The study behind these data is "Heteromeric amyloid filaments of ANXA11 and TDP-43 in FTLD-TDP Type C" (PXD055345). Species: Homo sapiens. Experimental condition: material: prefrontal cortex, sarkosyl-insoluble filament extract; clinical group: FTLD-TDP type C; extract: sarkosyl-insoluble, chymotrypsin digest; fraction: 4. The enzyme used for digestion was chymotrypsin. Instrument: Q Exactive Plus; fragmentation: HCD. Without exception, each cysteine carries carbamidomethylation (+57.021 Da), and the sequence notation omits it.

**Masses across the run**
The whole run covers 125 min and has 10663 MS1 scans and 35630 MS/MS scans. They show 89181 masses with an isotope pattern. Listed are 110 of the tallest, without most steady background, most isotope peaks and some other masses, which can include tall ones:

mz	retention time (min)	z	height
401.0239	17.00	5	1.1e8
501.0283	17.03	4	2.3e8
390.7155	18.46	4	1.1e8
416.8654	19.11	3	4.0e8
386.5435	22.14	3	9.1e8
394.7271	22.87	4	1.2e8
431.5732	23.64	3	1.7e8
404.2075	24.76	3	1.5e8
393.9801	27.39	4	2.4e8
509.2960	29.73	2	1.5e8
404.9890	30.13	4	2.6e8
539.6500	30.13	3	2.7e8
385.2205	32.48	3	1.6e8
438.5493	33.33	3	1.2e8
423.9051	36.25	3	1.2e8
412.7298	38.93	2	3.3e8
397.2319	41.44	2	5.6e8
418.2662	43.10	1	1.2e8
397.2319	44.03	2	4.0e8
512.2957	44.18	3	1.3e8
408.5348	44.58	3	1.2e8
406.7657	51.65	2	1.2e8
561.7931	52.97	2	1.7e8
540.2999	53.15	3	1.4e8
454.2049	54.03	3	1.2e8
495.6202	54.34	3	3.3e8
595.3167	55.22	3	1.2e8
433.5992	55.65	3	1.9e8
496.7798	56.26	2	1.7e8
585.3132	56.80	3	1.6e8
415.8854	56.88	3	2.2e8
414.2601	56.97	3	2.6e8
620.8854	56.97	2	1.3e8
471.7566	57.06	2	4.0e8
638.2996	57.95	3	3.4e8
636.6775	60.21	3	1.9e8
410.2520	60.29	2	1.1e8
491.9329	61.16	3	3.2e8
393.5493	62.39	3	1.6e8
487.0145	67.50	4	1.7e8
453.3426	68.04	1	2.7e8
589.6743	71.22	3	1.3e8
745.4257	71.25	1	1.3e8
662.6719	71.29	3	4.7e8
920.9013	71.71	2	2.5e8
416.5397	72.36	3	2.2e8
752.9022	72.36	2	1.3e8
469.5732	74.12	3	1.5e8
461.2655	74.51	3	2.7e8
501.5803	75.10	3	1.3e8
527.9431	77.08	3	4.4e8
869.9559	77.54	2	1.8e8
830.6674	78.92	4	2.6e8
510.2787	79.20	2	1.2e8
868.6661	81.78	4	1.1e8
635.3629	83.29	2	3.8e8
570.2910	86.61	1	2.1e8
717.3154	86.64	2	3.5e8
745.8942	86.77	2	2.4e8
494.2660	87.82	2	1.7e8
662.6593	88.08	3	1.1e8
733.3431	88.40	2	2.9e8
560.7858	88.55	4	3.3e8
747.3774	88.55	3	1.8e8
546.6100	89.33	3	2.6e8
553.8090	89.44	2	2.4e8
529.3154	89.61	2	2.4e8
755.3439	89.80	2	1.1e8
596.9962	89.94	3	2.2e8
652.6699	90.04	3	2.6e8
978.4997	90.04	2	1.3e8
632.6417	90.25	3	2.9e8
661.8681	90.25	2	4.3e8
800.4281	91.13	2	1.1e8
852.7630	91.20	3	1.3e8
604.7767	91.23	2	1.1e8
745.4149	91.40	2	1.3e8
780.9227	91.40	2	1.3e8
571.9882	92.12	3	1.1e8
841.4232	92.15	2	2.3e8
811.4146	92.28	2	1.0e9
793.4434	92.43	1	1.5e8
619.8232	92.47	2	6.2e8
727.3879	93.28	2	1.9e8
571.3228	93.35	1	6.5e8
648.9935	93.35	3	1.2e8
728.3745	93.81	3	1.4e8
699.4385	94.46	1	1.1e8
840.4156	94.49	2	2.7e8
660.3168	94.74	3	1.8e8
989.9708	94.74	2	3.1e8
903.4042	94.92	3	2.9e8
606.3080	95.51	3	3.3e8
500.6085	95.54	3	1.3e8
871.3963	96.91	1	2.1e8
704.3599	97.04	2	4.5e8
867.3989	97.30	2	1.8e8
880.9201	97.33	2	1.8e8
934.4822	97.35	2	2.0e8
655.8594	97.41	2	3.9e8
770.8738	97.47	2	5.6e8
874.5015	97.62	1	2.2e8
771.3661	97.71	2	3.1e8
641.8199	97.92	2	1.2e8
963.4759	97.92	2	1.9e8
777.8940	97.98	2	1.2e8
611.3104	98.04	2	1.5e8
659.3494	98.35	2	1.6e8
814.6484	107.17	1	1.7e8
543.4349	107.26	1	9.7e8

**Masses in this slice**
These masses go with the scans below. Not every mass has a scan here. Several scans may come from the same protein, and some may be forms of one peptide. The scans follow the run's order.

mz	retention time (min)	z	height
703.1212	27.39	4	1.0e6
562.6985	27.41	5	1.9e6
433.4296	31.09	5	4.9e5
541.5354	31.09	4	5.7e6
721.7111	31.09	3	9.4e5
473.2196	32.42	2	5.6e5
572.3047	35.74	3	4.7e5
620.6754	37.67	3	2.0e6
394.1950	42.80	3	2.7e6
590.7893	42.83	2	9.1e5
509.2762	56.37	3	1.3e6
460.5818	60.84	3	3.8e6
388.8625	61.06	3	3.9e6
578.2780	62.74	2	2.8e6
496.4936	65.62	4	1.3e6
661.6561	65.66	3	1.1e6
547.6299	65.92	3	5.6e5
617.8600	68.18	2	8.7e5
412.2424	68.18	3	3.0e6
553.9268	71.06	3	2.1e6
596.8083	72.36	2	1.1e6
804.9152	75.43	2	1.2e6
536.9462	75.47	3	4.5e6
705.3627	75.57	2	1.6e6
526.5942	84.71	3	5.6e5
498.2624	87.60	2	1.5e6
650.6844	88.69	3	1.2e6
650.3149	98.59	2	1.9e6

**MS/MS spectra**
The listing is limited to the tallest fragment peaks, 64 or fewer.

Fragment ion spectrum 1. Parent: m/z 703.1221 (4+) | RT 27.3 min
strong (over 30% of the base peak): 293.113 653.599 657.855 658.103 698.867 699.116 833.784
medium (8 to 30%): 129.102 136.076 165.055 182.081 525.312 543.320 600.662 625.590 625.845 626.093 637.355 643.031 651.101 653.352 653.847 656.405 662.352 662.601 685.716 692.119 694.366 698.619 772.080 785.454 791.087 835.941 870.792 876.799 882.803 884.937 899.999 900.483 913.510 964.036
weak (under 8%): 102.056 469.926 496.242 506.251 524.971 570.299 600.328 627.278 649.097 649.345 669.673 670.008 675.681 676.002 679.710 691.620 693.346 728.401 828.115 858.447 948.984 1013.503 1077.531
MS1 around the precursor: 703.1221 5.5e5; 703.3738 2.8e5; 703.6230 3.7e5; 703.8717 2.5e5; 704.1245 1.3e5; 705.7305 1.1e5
Suggested sequence: RVISSIEQKTERNEKKQQMGKEY
Chance of being right: 99%
Source protein: 14-3-3 protein beta/alpha (YWHAB, P31946)
Fragment annotation: y1 at 182.081, y4 at 496.242, y5 at 627.278, y8^2+ at 506.251, y9^2+ at 570.299, y14^2+ at 884.937, y15^2+ at 948.984, y16^3+ at 675.681, y17^2+ at 1077.531, b5 at 543.320, b6 at 656.405, b7 at 785.454, b8 at 913.510, b14^2+ at 835.941, b15^2+ at 899.999, b15^3+ at 600.328, b16^2+ at 964.036, b16^3+ at 643.031, b17^3+ at 685.716, b18^3+ at 728.401, b19^3+ at 772.080, b20^3+ at 791.087, b21^3+ at 833.784, b22^3+ at 876.799, y2-H2O at 293.113, b5-H2O at 525.312, parent-H2O^4+ at 698.619, parent-NH3^4+ at 698.867, Imm-E at 102.056, Imm-Y at 136.076, b15^3+ 13C at 600.662, parent-NH3^4+ 13C at 699.116

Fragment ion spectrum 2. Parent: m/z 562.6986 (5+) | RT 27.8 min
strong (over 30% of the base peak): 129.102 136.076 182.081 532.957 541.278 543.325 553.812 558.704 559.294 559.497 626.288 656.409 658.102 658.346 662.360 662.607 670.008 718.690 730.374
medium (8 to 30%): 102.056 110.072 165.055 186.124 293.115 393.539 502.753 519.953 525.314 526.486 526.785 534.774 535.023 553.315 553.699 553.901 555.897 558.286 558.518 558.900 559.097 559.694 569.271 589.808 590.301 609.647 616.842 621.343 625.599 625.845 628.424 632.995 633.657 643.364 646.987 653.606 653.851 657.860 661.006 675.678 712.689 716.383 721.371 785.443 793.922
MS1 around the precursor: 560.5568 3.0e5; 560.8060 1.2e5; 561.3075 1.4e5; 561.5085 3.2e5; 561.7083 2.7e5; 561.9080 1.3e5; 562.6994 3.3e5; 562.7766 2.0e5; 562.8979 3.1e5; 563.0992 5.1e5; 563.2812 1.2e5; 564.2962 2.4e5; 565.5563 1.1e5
The same neutral mass as scan 1, in a different charge state and at about the same time. Shared peaks include that scan's b5, b6, b7, y1 and y16^3+.
Suggested sequence: RVISSIEQKTERNEKKQQMGKEY
Chance of being right: 90%
Source protein: 14-3-3 protein beta/alpha (YWHAB, P31946)
Fragment annotation: y1 at 182.081, y14^3+ at 590.301, y15^3+ at 632.995, y16^3+ at 675.678, y17^3+ at 718.690, b5 at 543.325, b6 at 656.409, b7 at 785.443, y2-H2O at 293.115, b5-H2O at 525.314, parent-H2O^5+ at 559.097, parent-NH3^5+ at 559.294, Imm-E at 102.056, Imm-Y at 136.076, parent-NH3^5+ 13C at 559.497, parent-NH3^5+ 13C2 at 559.694

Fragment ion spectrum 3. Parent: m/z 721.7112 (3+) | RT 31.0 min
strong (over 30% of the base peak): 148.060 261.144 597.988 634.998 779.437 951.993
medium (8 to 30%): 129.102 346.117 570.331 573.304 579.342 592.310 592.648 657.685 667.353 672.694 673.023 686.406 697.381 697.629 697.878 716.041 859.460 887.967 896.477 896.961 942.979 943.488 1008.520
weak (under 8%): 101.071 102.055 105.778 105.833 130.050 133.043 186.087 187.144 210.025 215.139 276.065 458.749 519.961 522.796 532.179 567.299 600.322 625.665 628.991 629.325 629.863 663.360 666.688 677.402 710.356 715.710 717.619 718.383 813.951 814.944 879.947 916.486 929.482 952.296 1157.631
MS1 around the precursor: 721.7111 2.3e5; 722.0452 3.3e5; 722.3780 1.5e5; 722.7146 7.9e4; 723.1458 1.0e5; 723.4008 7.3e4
Suggested sequence: GSRNGKTSKKITIADCGQLE
Chance of being right: 99%
Source protein: Peptidyl-prolyl cis-trans isomerase A (PPIA, P62937)
Fragment annotation: y1 at 148.060, y2 at 261.144, b6 at 600.322, b9 at 916.486, b9^2+ at 458.749, b10^2+ at 522.796, b11^2+ at 579.342, b12^2+ at 629.863, b13^2+ at 686.406, b15^2+ at 779.437, b16^2+ at 859.460, b17^2+ at 887.967, b18^2+ at 951.993, b19^2+ at 1008.520, y1-H2O at 130.050, b11-H2O^2+ at 570.331, b13-H2O^2+ at 677.402, b18-H2O^2+ at 942.979, b18-NH3^2+ at 943.488, parent-H2O^3+ at 715.710, parent-NH3^3+ at 716.041, int GQ at 186.087, int IT-CO at 187.144, int IT at 215.139, int DC at 276.065, int CGQ at 346.117, Imm-Q at 101.071, Imm-E at 102.055, Imm-C(cam) at 133.043

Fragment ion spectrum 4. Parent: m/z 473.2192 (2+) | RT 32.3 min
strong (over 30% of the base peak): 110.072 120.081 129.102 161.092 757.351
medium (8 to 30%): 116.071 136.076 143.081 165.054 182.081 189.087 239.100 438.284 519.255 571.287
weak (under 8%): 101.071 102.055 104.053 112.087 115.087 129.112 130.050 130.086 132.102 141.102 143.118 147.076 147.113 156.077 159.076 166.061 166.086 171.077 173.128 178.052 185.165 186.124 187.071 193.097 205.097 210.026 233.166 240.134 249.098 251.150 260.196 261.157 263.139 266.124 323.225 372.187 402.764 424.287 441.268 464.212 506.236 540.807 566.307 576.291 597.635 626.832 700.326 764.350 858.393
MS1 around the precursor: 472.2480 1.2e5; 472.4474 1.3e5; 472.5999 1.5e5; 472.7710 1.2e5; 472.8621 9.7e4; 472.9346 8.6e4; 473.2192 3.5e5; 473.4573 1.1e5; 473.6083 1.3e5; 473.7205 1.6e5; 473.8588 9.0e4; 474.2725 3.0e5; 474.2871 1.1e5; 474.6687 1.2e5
Suggested sequence: STGEKGFGY
Chance of being right: 99%
Source protein: Peptidyl-prolyl cis-trans isomerase A (PPIA, P62937)
Fragment annotation: y1 at 182.081, y2 at 239.100, y5 at 571.287, y6 at 700.326, y7 at 757.351, y8 at 858.393, b2 at 189.087, b8 at 764.350, b2-H2O at 171.077, a2 at 161.092, parent-H2O^2+ at 464.212, int GEKG at 372.187, Imm-E at 102.055, Imm-F at 120.081, Imm-Y at 136.076

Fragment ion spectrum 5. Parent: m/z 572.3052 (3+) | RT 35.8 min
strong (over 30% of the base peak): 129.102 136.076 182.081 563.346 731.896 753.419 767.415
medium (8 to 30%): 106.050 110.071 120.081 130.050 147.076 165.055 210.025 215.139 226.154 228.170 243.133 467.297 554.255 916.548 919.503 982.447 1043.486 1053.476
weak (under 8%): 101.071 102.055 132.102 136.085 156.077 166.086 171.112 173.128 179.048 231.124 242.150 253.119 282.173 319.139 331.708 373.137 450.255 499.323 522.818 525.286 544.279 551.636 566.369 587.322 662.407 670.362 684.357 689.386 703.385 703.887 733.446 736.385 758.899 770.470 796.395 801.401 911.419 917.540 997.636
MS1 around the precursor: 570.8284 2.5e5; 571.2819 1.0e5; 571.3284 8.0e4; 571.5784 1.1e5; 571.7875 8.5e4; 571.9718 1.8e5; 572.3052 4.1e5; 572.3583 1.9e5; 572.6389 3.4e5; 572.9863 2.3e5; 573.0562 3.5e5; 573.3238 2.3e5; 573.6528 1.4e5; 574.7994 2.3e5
Suggested sequence: RHGVIVAADSRATAGAY
Chance of being right: 99%
Source protein: Proteasome subunit beta type-5 (PSMB5, P28074)
Fragment annotation: y1 at 182.081, y2 at 253.119, y8 at 796.395, y9 at 911.419, y10 at 982.447, b4 at 450.255, b5 at 563.346, b5^2+ at 282.173, b6 at 662.407, b6^2+ at 331.708, b7 at 733.446, b9 at 919.503, b14^2+ at 703.385, b15^2+ at 731.896, b16^2+ at 767.415, b16-NH3^2+ at 758.899, int VAA at 242.150, Imm-H at 110.071, Imm-Y at 136.076, b14^2+ 13C at 703.887

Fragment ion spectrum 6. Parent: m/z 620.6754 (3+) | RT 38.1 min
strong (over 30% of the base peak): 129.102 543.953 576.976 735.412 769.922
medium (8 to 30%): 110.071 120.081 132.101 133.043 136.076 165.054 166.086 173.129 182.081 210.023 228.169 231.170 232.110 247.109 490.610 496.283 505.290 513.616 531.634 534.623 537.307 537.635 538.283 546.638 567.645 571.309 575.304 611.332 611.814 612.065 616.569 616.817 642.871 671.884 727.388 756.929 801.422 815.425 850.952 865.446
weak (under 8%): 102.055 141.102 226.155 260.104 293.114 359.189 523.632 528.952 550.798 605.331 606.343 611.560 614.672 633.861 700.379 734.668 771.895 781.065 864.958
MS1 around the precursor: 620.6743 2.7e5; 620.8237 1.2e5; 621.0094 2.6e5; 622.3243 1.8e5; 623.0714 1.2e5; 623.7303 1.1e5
Suggested sequence: none found

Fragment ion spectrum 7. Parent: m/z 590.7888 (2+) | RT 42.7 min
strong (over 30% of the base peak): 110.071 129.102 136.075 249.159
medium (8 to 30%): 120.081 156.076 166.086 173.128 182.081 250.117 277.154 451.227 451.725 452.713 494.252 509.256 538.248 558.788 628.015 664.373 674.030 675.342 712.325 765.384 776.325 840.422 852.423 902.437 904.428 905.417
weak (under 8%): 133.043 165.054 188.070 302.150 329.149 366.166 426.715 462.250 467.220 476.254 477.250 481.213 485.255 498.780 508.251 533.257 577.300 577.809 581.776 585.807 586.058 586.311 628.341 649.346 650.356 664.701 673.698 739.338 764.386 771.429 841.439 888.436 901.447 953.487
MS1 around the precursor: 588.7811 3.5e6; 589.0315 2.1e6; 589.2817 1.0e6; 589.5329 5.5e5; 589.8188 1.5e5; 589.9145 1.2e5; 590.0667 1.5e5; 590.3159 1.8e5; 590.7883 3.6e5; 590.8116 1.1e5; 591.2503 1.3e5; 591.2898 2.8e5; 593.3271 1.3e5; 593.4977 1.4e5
Suggested sequence: YLKM[Oxidation]KGDYF
Chance of being right: 95%
Source protein: 14-3-3 protein beta/alpha (YWHAB, P31946) (or a close relative)
Fragment annotation: y1 at 166.086, y2 at 329.149, y6 at 776.325, y7 at 904.428, y7^2+ at 452.713, y8^2+ at 509.256, b2 at 277.154, b7 at 852.423, b7^2+ at 426.715, b8^2+ at 508.251, y6-CH4SO at 712.325, y7-CH4SO at 840.422, a2 at 249.159, parent-CH4SO^2+ at 558.788, parent-H2O^2+ at 581.776, Imm-F at 120.081, Imm-Y at 136.075

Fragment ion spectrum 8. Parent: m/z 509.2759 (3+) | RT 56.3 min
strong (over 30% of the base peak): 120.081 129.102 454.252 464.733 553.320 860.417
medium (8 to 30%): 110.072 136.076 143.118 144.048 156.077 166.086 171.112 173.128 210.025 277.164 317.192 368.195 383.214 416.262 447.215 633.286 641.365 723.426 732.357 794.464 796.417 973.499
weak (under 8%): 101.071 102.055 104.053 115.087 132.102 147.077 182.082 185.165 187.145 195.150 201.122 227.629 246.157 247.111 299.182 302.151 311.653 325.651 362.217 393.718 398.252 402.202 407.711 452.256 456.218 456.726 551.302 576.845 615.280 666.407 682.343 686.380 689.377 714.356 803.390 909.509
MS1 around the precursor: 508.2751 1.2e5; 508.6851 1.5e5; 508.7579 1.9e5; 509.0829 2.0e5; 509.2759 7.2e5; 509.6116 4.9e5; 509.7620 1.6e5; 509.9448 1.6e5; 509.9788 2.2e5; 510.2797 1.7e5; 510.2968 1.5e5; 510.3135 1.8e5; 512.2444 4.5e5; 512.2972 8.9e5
Suggested sequence: KLM[Oxidation]DEVAGIVAARH
Chance of being right: 90%
Fragment annotation: y1 at 156.077, y3 at 383.214, y4 at 454.252, y4^2+ at 227.629, y5 at 553.320, y5^2+ at 277.164, y6 at 666.407, y7 at 723.426, y7^2+ at 362.217, y8 at 794.464, b5 at 633.286, b6 at 732.357, b7 at 803.390, b7^2+ at 402.202, b8 at 860.417, b9 at 973.499, b5-H2O at 615.280, b8-CH4SO at 796.417, b9-CH4SO at 909.509, int VA-CO at 143.118, int VA at 171.112, int AAR at 299.182, int VAAR at 398.252, Imm-E at 102.055, Imm-M at 104.053, Imm-H at 110.072

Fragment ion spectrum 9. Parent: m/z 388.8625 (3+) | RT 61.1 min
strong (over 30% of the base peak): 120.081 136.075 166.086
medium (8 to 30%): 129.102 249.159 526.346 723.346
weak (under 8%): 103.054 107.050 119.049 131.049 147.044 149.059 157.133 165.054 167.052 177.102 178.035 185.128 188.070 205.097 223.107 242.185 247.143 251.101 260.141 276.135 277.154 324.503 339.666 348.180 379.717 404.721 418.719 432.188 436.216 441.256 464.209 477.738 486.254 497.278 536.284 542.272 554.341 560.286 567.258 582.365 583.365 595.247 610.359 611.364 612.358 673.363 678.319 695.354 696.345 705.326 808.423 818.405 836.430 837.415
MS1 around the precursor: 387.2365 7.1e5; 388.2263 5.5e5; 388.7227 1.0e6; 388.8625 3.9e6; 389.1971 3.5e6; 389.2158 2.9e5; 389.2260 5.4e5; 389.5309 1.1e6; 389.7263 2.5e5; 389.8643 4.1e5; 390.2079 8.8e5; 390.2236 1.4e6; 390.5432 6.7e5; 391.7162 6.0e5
Against scan 7, the neutral mass is about 16.00 Da lighter. Shared peaks include that scan's b2 and y1. Shifted by that mass, divided by the ion's charge: scan 7's b7 to 836.430, b7^2+ to 418.719.
Suggested sequence: YLKMKGDYF
Chance of being right: 90%
Source protein: 14-3-3 protein beta/alpha (YWHAB, P31946) (or a close relative)
Fragment annotation: y1 at 166.086, b2 at 277.154, b4 at 536.284, b7 at 836.430, b7^2+ at 418.719, a2 at 249.159, int LK at 242.185, int KM at 260.141, int MKGD at 432.188, int KGDY at 464.209, Imm-F at 120.081, Imm-Y at 136.075

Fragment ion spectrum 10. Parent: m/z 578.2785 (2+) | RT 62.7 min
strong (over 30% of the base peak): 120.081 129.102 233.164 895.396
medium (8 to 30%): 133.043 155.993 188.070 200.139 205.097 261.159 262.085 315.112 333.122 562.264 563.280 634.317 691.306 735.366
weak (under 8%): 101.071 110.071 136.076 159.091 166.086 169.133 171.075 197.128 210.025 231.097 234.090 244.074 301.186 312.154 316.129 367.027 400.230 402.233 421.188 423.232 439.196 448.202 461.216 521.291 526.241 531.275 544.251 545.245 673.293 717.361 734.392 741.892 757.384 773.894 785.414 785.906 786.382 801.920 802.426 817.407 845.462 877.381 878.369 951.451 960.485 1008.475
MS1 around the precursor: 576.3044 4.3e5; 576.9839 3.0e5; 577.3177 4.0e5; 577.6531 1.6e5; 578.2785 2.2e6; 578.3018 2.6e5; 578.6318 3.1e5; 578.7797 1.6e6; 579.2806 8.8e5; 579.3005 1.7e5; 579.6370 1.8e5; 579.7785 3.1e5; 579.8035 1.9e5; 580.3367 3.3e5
Suggested sequence: FICTAKTEW
Chance of being right: 99%
Source protein: Peptidyl-prolyl cis-trans isomerase A (PPIA, P62937) (or a close relative)
Fragment annotation: y1 at 205.097, y4 at 563.280, y5 at 634.317, y6 at 735.366, y7 at 895.396, y7^2+ at 448.202, y8 at 1008.475, b2 at 261.159, b3 at 421.188, b8 at 951.451, y2-H2O at 316.129, y6-H2O at 717.361, y7-H2O at 877.381, y7-NH3 at 878.369, y7-H2O^2+ at 439.196, a2 at 233.164, int AK at 200.139, int TE at 231.097, int CT-CO at 234.090, int CT-H2O at 244.074, int CT at 262.085, int TAK at 301.186, int CTA-H2O at 315.112, int CTA at 333.122, int TAKT at 402.233, int CTAK at 461.216, Imm-F at 120.081, Imm-C(cam) at 133.043, Imm-W at 159.091

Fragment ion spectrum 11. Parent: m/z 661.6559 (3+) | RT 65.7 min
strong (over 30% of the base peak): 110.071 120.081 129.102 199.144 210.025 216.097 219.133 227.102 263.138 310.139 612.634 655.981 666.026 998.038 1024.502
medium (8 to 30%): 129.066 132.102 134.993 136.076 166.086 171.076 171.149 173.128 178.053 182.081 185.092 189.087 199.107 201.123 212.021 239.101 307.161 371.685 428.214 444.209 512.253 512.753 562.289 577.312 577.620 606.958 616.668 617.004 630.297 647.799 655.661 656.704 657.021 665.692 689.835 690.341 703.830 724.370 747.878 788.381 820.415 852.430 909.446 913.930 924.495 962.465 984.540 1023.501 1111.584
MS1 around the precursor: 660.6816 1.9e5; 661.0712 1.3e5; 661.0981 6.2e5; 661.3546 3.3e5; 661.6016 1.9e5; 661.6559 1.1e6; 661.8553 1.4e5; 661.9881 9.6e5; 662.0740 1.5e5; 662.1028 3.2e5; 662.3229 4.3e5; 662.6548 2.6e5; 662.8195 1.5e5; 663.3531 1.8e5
Suggested sequence: RGGARDEQGFGGAFPARSF
Chance of being right: 90%
Source protein: Mitochondrial outer membrane protein SLC25A46 (SLC25A46, Q96AG3)
Fragment annotation: y1 at 166.086, y5 at 577.312, y6 at 724.370, y8 at 852.430, y9 at 909.446, y18^2+ at 913.930, b6^2+ at 307.161, b7^2+ at 371.685, b13^2+ at 630.297, b14^2+ at 703.830, parent-H2O^3+ at 655.661, parent-NH3^3+ at 655.981, Imm-F at 120.081

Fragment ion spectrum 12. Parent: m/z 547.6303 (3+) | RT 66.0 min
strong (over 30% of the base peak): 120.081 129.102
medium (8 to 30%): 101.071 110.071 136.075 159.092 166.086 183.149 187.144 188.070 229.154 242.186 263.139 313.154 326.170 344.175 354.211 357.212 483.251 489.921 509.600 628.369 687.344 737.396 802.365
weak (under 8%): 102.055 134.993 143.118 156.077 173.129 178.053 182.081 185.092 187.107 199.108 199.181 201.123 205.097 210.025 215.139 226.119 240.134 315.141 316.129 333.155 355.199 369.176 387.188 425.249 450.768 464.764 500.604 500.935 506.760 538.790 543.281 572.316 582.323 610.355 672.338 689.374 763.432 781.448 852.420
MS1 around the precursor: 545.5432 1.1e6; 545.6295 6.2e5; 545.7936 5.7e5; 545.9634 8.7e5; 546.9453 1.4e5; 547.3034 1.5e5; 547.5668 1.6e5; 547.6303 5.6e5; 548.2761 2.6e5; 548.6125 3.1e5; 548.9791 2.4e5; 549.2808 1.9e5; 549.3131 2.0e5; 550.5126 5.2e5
Suggested sequence: LKSPTTPIDPEKQW via the M+1 peak
Chance of being right: 90%
Source protein: Calmodulin-regulated spectrin-associated protein 2 (CAMSAP2, Q08AD1)
Fragment annotation: y1 at 205.097, y2 at 333.155, y5 at 687.344, y5^2+ at 344.175, y6 at 802.365, y8^2+ at 506.760, y13^3+ at 509.600, b2 at 242.186, b6 at 628.369, y2-NH3 at 316.129, b6-H2O at 610.355, b7-H2O^2+ at 354.211, Imm-Q at 101.071, Imm-E at 102.055, Imm-W at 159.092

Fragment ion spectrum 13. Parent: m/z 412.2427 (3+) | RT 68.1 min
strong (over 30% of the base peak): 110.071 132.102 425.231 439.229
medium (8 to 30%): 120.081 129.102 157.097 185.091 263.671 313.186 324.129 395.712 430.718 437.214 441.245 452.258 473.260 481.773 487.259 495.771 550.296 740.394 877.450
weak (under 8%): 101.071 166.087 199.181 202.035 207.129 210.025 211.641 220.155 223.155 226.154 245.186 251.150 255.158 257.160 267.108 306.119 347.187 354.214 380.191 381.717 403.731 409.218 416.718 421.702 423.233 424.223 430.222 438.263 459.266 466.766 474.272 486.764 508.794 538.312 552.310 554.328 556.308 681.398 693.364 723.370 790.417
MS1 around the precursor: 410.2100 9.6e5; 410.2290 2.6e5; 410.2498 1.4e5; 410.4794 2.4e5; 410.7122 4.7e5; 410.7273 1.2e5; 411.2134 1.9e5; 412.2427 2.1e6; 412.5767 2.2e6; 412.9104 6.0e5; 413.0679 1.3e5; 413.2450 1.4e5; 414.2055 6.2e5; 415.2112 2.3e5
Suggested sequence: SPKQIGEHLLL
Chance of being right: 99%
Source protein: Mitochondrial outer membrane protein SLC25A46 (SLC25A46, Q96AG3)
Fragment annotation: y1 at 132.102, y2 at 245.186, y6 at 681.398, b2 at 185.091, b3 at 313.186, b3^2+ at 157.097, b4 at 441.245, b5 at 554.328, b7 at 740.394, b8 at 877.450, b8^2+ at 439.229, b9^2+ at 495.771, b10^2+ at 552.310, b4-H2O at 423.233, b7-NH3 at 723.370, b8-H2O^2+ at 430.222, b8-NH3^2+ at 430.718, b9-H2O^2+ at 486.764, b9-NH3^2+ at 487.259, int HL-CO at 223.155, int PK at 226.154, int HL at 251.150, int KQ at 257.160, int EH at 267.108, int GEH-H2O at 306.119, int GEH at 324.129, int PKQ at 354.214, int EHL at 380.191, int IGEH at 437.214, Imm-Q at 101.071, Imm-H at 110.071

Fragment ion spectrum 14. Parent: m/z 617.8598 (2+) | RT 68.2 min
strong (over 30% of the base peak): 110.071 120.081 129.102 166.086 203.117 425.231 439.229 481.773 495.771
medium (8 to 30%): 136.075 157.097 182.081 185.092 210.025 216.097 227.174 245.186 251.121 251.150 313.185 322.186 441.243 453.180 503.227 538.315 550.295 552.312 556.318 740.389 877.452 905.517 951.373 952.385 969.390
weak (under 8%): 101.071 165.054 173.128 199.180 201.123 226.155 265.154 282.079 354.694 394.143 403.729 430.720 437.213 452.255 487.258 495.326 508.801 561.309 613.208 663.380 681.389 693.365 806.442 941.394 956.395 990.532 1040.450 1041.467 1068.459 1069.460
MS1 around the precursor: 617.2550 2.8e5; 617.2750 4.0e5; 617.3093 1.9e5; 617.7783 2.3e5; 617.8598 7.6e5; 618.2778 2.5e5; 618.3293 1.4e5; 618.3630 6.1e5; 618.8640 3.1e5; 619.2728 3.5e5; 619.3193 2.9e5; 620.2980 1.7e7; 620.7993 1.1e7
Same neutral mass as scan 13, at another charge and at about the same time. The peaks in common include that scan's b4, b7, b8, b8^2+, b9^2+, b10^2+, y2 and y6.
Suggested sequence: SPKQIGEHLLL
Chance of being right: 99%
Source protein: Mitochondrial outer membrane protein SLC25A46 (SLC25A46, Q96AG3)
Fragment annotation: y2 at 245.186, y4 at 495.326, y6 at 681.389, b2 at 185.092, b3 at 313.185, b4 at 441.243, b7 at 740.389, b8 at 877.452, b8^2+ at 439.229, b9 at 990.532, b9^2+ at 495.771, b10^2+ at 552.312, y2-H2O at 227.174, y6-H2O at 663.380, b8-NH3^2+ at 430.720, b9-NH3^2+ at 487.258, a2 at 157.097, int IGEH at 437.213, Imm-Q at 101.071, Imm-H at 110.071

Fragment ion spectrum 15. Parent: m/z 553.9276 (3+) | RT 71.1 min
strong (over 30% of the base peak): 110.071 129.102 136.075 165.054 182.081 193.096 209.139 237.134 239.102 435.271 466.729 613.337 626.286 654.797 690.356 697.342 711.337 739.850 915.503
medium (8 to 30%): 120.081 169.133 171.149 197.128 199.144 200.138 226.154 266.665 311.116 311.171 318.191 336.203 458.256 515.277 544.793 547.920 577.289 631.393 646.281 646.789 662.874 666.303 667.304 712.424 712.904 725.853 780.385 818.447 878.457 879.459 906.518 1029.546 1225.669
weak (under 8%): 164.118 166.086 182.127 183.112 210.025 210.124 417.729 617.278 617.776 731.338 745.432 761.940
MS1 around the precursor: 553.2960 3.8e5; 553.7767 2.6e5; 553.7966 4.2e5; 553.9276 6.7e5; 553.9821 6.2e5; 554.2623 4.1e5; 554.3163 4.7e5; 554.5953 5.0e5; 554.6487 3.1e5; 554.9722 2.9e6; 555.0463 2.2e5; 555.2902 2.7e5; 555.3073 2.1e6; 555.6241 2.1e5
Suggested sequence: [Acetyl]-MHPRRPDGFDGLGY
Chance of being right: 90%
Source protein: Mitochondrial outer membrane protein SLC25A46 (SLC25A46, Q96AG3)
Fragment annotation: y1 at 182.081, y2 at 239.102, b2 at 311.116, b7^2+ at 466.729, b10^2+ at 626.286, b11^2+ at 654.797, b12^2+ at 711.337, b13^2+ at 739.850, b10-H2O^2+ at 617.278, b10-NH3^2+ at 617.776, b11-NH3^2+ at 646.281, b13-NH3^2+ at 731.338, parent-H2O^3+ at 547.920, Imm-H at 110.071, Imm-F at 120.081, Imm-Y at 136.075, b11-NH3^2+ 13C at 646.789

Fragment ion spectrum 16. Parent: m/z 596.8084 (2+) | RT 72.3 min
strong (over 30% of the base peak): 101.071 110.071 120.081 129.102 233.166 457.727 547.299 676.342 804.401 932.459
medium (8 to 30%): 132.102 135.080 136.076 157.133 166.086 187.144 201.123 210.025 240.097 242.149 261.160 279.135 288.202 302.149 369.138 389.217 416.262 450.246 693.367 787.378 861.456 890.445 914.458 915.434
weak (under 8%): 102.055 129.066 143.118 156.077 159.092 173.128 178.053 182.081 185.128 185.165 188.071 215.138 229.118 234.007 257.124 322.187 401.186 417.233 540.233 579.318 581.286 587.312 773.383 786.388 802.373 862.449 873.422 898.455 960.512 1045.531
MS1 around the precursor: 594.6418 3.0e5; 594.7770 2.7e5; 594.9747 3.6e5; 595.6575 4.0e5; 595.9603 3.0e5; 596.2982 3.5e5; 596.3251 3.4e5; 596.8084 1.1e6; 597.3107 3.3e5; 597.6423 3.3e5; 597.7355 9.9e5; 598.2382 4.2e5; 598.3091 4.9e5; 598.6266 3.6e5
Suggested sequence: FLQQEMQRL
Chance of being right: 99%
Source protein: Calmodulin-regulated spectrin-associated protein 2 (CAMSAP2, Q08AD1)
Fragment annotation: y1 at 132.102, y2 at 288.202, y3 at 416.262, y4 at 547.299, y5 at 676.342, y6 at 804.401, y7 at 932.459, b2 at 261.160, b3 at 389.217, y6-H2O at 786.388, y6-NH3 at 787.378, y7-H2O at 914.458, y7-NH3 at 915.434, y7-H2O^2+ at 457.727, a2 at 233.166, int LQ at 242.149, int QQ at 257.124, Imm-Q at 101.071, Imm-E at 102.055, Imm-F at 120.081

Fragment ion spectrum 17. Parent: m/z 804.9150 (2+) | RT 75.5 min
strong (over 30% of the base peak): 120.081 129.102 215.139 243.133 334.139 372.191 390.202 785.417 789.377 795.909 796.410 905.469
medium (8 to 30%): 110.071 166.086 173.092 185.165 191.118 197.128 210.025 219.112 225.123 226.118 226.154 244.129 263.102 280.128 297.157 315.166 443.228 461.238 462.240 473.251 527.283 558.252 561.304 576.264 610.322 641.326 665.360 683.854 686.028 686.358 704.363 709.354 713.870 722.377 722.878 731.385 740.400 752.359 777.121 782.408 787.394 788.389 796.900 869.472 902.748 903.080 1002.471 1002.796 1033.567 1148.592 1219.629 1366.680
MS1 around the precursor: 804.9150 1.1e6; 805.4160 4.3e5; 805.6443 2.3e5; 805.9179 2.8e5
Suggested sequence: ELFADKVPKTAENF
Chance of being right: 99%
Source protein: Peptidyl-prolyl cis-trans isomerase A (PPIA, P62937)
Fragment annotation: y1 at 166.086, y2 at 280.128, y6 at 709.354, y8 at 905.469, y9 at 1033.567, y10 at 1148.592, y11 at 1219.629, y11^2+ at 610.322, y12 at 1366.680, y12^2+ at 683.854, y13^2+ at 740.400, b2 at 243.133, b3 at 390.202, b4 at 461.238, b5 at 576.264, b6 at 704.363, b12^2+ at 665.360, b13^2+ at 722.377, y2-NH3 at 263.102, y7-H2O at 788.389, y7-NH3 at 789.377, y13-H2O^2+ at 731.385, b2-H2O at 225.123, b3-H2O at 372.191, b4-H2O at 443.228, b5-H2O at 558.252, b6-H2O at 686.358, b7-H2O at 785.417, b13-NH3^2+ at 713.870, a2 at 215.139, parent-H2O^2+ at 795.909, parent-NH3^2+ at 796.410, int TA at 173.092, int FA-CO at 191.118, int VP at 197.128, int FA at 219.112, int PK at 226.154, int DK at 244.129, int ADK at 315.166, int FAD at 334.139, int PKTAE at 527.283, int PKTAEN at 641.326, Imm-F at 120.081, b13^2+ 13C at 722.878

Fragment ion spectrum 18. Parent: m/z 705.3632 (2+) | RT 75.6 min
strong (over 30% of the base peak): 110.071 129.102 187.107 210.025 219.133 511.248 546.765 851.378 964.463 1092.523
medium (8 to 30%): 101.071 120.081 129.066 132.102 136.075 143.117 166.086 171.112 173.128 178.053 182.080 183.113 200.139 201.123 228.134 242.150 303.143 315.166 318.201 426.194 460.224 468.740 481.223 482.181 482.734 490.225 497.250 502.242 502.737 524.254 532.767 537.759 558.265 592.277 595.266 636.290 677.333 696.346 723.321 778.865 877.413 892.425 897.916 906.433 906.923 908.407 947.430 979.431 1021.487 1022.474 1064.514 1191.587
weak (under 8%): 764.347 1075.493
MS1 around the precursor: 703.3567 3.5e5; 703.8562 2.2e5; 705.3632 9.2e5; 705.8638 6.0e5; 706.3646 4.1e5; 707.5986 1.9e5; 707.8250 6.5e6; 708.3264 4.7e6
Suggested sequence: SPCHIQQIGAVSL
Chance of being right: 99%
Source protein: CUGBP Elav-like family member 5 (CELF5, Q8N6W0)
Fragment annotation: y1 at 132.102, y2 at 219.133, y3 at 318.201, b4 at 482.181, b5 at 595.266, b6 at 723.321, b7 at 851.378, b7^2+ at 426.194, b8 at 964.463, b8^2+ at 482.734, b9 at 1021.487, b9^2+ at 511.248, b10 at 1092.523, b10^2+ at 546.765, b11 at 1191.587, y2-H2O at 201.123, b8-NH3 at 947.430, b9-H2O^2+ at 502.242, b9-NH3^2+ at 502.737, b10-NH3 at 1075.493, b10-H2O^2+ at 537.759, int GA at 129.066, int IG-CO at 143.117, int IG at 171.112, int VS at 187.107, int GAV at 228.134, int IQ at 242.150, int GAVS at 315.166, int PCHIQ at 636.290, int PCHIQQ at 764.347, Imm-Q at 101.071, Imm-H at 110.071

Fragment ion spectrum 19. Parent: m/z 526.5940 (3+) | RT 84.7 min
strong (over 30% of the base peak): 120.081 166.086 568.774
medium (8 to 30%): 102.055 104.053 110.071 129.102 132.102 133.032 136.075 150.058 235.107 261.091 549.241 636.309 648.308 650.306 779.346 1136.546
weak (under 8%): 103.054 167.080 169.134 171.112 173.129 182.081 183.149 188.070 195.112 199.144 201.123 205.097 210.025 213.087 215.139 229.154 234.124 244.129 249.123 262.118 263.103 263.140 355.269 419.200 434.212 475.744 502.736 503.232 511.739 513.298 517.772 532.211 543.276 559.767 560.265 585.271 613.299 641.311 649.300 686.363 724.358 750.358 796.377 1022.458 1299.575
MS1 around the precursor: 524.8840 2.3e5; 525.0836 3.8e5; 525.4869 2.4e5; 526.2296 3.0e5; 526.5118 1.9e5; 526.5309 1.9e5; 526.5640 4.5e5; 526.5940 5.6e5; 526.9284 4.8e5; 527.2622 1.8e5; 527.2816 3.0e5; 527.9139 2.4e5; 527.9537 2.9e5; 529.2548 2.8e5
Suggested sequence: ADLSHNRLNDYIF
Chance of being right: 90%
Source protein: Arginine--tRNA ligase, cytoplasmic (RARS1, P54136)
Fragment annotation: y1 at 166.086, b10 at 1136.546, b10^2+ at 568.774, b11^2+ at 650.306, b10-H2O^2+ at 559.767, b10-NH3^2+ at 560.265, b11-H2O^2+ at 641.311, int LS-CO at 173.129, int LS at 201.123, Imm-H at 110.071, Imm-F at 120.081, Imm-Y at 136.075

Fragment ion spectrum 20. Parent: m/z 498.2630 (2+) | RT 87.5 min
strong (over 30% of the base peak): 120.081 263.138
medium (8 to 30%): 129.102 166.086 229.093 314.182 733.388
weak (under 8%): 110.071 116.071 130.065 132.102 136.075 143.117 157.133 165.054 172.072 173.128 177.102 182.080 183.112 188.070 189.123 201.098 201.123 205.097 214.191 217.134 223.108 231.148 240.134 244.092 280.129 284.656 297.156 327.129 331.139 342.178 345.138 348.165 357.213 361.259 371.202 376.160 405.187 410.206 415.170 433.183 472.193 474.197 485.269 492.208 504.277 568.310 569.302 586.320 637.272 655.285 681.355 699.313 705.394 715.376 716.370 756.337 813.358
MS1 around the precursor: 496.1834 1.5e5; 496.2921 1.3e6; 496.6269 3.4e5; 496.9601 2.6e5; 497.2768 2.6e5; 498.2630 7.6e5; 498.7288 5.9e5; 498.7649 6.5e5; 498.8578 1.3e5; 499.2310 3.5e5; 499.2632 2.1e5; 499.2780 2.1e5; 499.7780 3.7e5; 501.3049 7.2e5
Suggested sequence: KLDQTFPF
Chance of being right: 99%
Source protein: Rhomboid domain-containing protein 2 (RHBDD2, Q6NTF9)
Fragment annotation: y1 at 166.086, y2 at 263.138, y3 at 410.206, b3 at 357.213, b4 at 485.269, b5 at 586.320, b6 at 733.388, b5-H2O at 568.310, b5-H2O^2+ at 284.656, b6-H2O at 715.376, a2 at 214.191, a6 at 705.394, int DQ at 244.092, int DQT-H2O at 327.129, int DQT at 345.138, int DQTF at 492.208, Imm-F at 120.081

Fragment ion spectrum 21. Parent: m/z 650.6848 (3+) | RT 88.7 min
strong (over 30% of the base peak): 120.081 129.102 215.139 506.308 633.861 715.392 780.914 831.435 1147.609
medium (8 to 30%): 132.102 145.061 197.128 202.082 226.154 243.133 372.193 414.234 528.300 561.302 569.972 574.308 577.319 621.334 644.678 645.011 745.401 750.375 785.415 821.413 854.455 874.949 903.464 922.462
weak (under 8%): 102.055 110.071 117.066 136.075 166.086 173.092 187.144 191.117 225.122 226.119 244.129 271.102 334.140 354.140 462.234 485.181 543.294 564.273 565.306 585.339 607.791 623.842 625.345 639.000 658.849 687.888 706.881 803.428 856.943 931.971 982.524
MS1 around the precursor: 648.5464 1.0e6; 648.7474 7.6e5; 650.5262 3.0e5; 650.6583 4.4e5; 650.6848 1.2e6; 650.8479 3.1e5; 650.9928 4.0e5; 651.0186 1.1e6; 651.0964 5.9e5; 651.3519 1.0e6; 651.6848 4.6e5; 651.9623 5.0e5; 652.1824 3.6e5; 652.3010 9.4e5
Against scan 17, this peptide measures about 341.22 Da heavier. The peaks in common include that scan's b2. Shifted by that mass, divided by the ion's charge: scan 17's y2 to 621.334 (y5 here), y11^2+ to 780.914 (y14^2+ here), y12^2+ to 854.455 (y15^2+ here).
Suggested sequence: ELFADKVPKTAEN[Deamidated]FRAL
Chance of being right: 99%
Source protein: Peptidyl-prolyl cis-trans isomerase A (PPIA, P62937)
Fragment annotation: y1 at 132.102, y4 at 506.308, y5 at 621.334, y6 at 750.375, y7 at 821.413, y8 at 922.462, y10 at 1147.609, y10^2+ at 574.308, y11^2+ at 623.842, y12^2+ at 687.888, y13^2+ at 745.401, y14^2+ at 780.914, y15^2+ at 854.455, y15^3+ at 569.972, b2 at 243.133, b7 at 803.428, b2-H2O at 225.122, b3-H2O at 372.193, b7-H2O at 785.415, a1 at 102.055, a2 at 215.139, parent-H2O^3+ at 644.678, parent-NH3^3+ at 645.011, int TA at 173.092, int VP at 197.128, int PK at 226.154, int DK at 244.129, int FAD at 334.140, int ADKV at 414.234, int FADK at 462.234, Imm-F at 120.081

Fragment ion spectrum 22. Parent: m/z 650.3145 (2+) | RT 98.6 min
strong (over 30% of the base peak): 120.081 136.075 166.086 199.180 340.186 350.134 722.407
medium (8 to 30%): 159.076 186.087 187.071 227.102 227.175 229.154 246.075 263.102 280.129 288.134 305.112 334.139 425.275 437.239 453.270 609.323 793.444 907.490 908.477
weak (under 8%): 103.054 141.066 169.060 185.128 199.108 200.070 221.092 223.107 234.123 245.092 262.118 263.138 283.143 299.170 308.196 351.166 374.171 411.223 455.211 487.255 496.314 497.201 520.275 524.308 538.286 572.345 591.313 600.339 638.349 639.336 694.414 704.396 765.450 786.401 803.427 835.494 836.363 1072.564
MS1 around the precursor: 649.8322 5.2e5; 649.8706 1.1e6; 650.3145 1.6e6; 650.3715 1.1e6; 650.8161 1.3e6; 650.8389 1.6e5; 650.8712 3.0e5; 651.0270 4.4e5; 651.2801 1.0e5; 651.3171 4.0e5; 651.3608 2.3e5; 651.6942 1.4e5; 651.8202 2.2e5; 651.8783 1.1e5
Suggested sequence: DAYFPELIANF
Chance of being right: 99%
Source protein: Mitochondrial outer membrane protein SLC25A46 (SLC25A46, Q96AG3)
Fragment annotation: y1 at 166.086, y2 at 280.129, y3 at 351.166, y7 at 803.427, b2 at 187.071, b3 at 350.134, b4 at 497.201, y2-H2O at 262.118, y2-NH3 at 263.102, y3-NH3 at 334.139, y7-NH3 at 786.401, b2-H2O at 169.060, a2 at 159.076, int IA at 185.128, int AN at 186.087, int PE-CO at 199.108, int LI-CO at 199.180, int PE at 227.102, int LI at 227.175, int IAN at 299.170, int PEL at 340.186, int FPE at 374.171, int PELI at 453.270, int FPEL at 487.255, int PELIA at 524.308, int PELIAN at 638.349, Imm-F at 120.081, Imm-Y at 136.075

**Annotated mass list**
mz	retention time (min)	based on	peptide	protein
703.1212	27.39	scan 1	RVISSIEQKTERNEKKQQMGKEY	YWHAB
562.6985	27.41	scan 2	RVISSIEQKTERNEKKQQMGKEY	YWHAB
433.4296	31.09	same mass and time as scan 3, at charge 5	GSRNGKTSKKITIADCGQLE	PPIA
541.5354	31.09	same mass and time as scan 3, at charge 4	GSRNGKTSKKITIADCGQLE	PPIA
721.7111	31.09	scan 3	GSRNGKTSKKITIADCGQLE	PPIA
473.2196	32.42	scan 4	STGEKGFGY	PPIA
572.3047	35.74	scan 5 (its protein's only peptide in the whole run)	RHGVIVAADSRATAGAY	PSMB5 (rests on one peptide)
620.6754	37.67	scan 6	unknown	-
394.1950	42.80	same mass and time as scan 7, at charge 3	YLKM[Oxidation]KGDYF	YWHAB (or a close relative)
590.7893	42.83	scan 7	YLKM[Oxidation]KGDYF	YWHAB (or a close relative)
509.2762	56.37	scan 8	KLM[Oxidation]DEVAGIVAARH	-
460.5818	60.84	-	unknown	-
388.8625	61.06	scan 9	YLKMKGDYF	YWHAB (or a close relative)
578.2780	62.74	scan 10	FICTAKTEW	PPIA (or a close relative)
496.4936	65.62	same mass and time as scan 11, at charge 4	RGGARDEQGFGGAFPARSF	SLC25A46
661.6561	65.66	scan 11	RGGARDEQGFGGAFPARSF	SLC25A46
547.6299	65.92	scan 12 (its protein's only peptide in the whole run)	LKSPTTPIDPEKQW via the M+1 peak	CAMSAP2 (rests on one peptide)
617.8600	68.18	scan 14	SPKQIGEHLLL	SLC25A46
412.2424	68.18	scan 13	SPKQIGEHLLL	SLC25A46
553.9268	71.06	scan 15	[Acetyl]-MHPRRPDGFDGLGY	SLC25A46
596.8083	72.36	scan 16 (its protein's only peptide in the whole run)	FLQQEMQRL	CAMSAP2 (rests on one peptide)
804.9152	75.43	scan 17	ELFADKVPKTAENF	PPIA
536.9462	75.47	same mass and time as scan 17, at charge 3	ELFADKVPKTAENF	PPIA
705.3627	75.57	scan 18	SPCHIQQIGAVSL	CELF5
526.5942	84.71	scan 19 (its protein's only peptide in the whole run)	ADLSHNRLNDYIF	RARS1 (rests on one peptide)
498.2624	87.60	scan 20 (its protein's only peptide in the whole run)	KLDQTFPF	RHBDD2 (rests on one peptide)
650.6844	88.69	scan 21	ELFADKVPKTAEN[Deamidated]FRAL	PPIA
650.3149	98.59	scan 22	DAYFPELIANF	SLC25A46

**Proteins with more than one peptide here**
- Scans 1, 2, 7 and 9: 2 peptides of 14-3-3 protein beta/alpha (YWHAB, P31946). These scans cover residues 62-84 and 120-128 of its 246 residues. 1 of the peptides could also come from a close relative.
- Scans 3, 4, 10, 17 and 21: 5 peptides of Peptidyl-prolyl cis-trans isomerase A (PPIA, P62937). These scans cover residues 23-48, 113-121 and 146-165 of its 165 residues. 1 of the peptides could also come from a close relative.
- Scans 11, 13, 14, 15 and 22: 4 peptides of Mitochondrial outer membrane protein SLC25A46 (SLC25A46, Q96AG3). These scans cover residues 1-33, 195-205 and 311-321 of its 418 residues.
- Scans 12 and 16: 2 peptides of Calmodulin-regulated spectrin-associated protein 2 (CAMSAP2, Q08AD1). These scans cover residues 860-873 and 904-912 of its 1489 residues.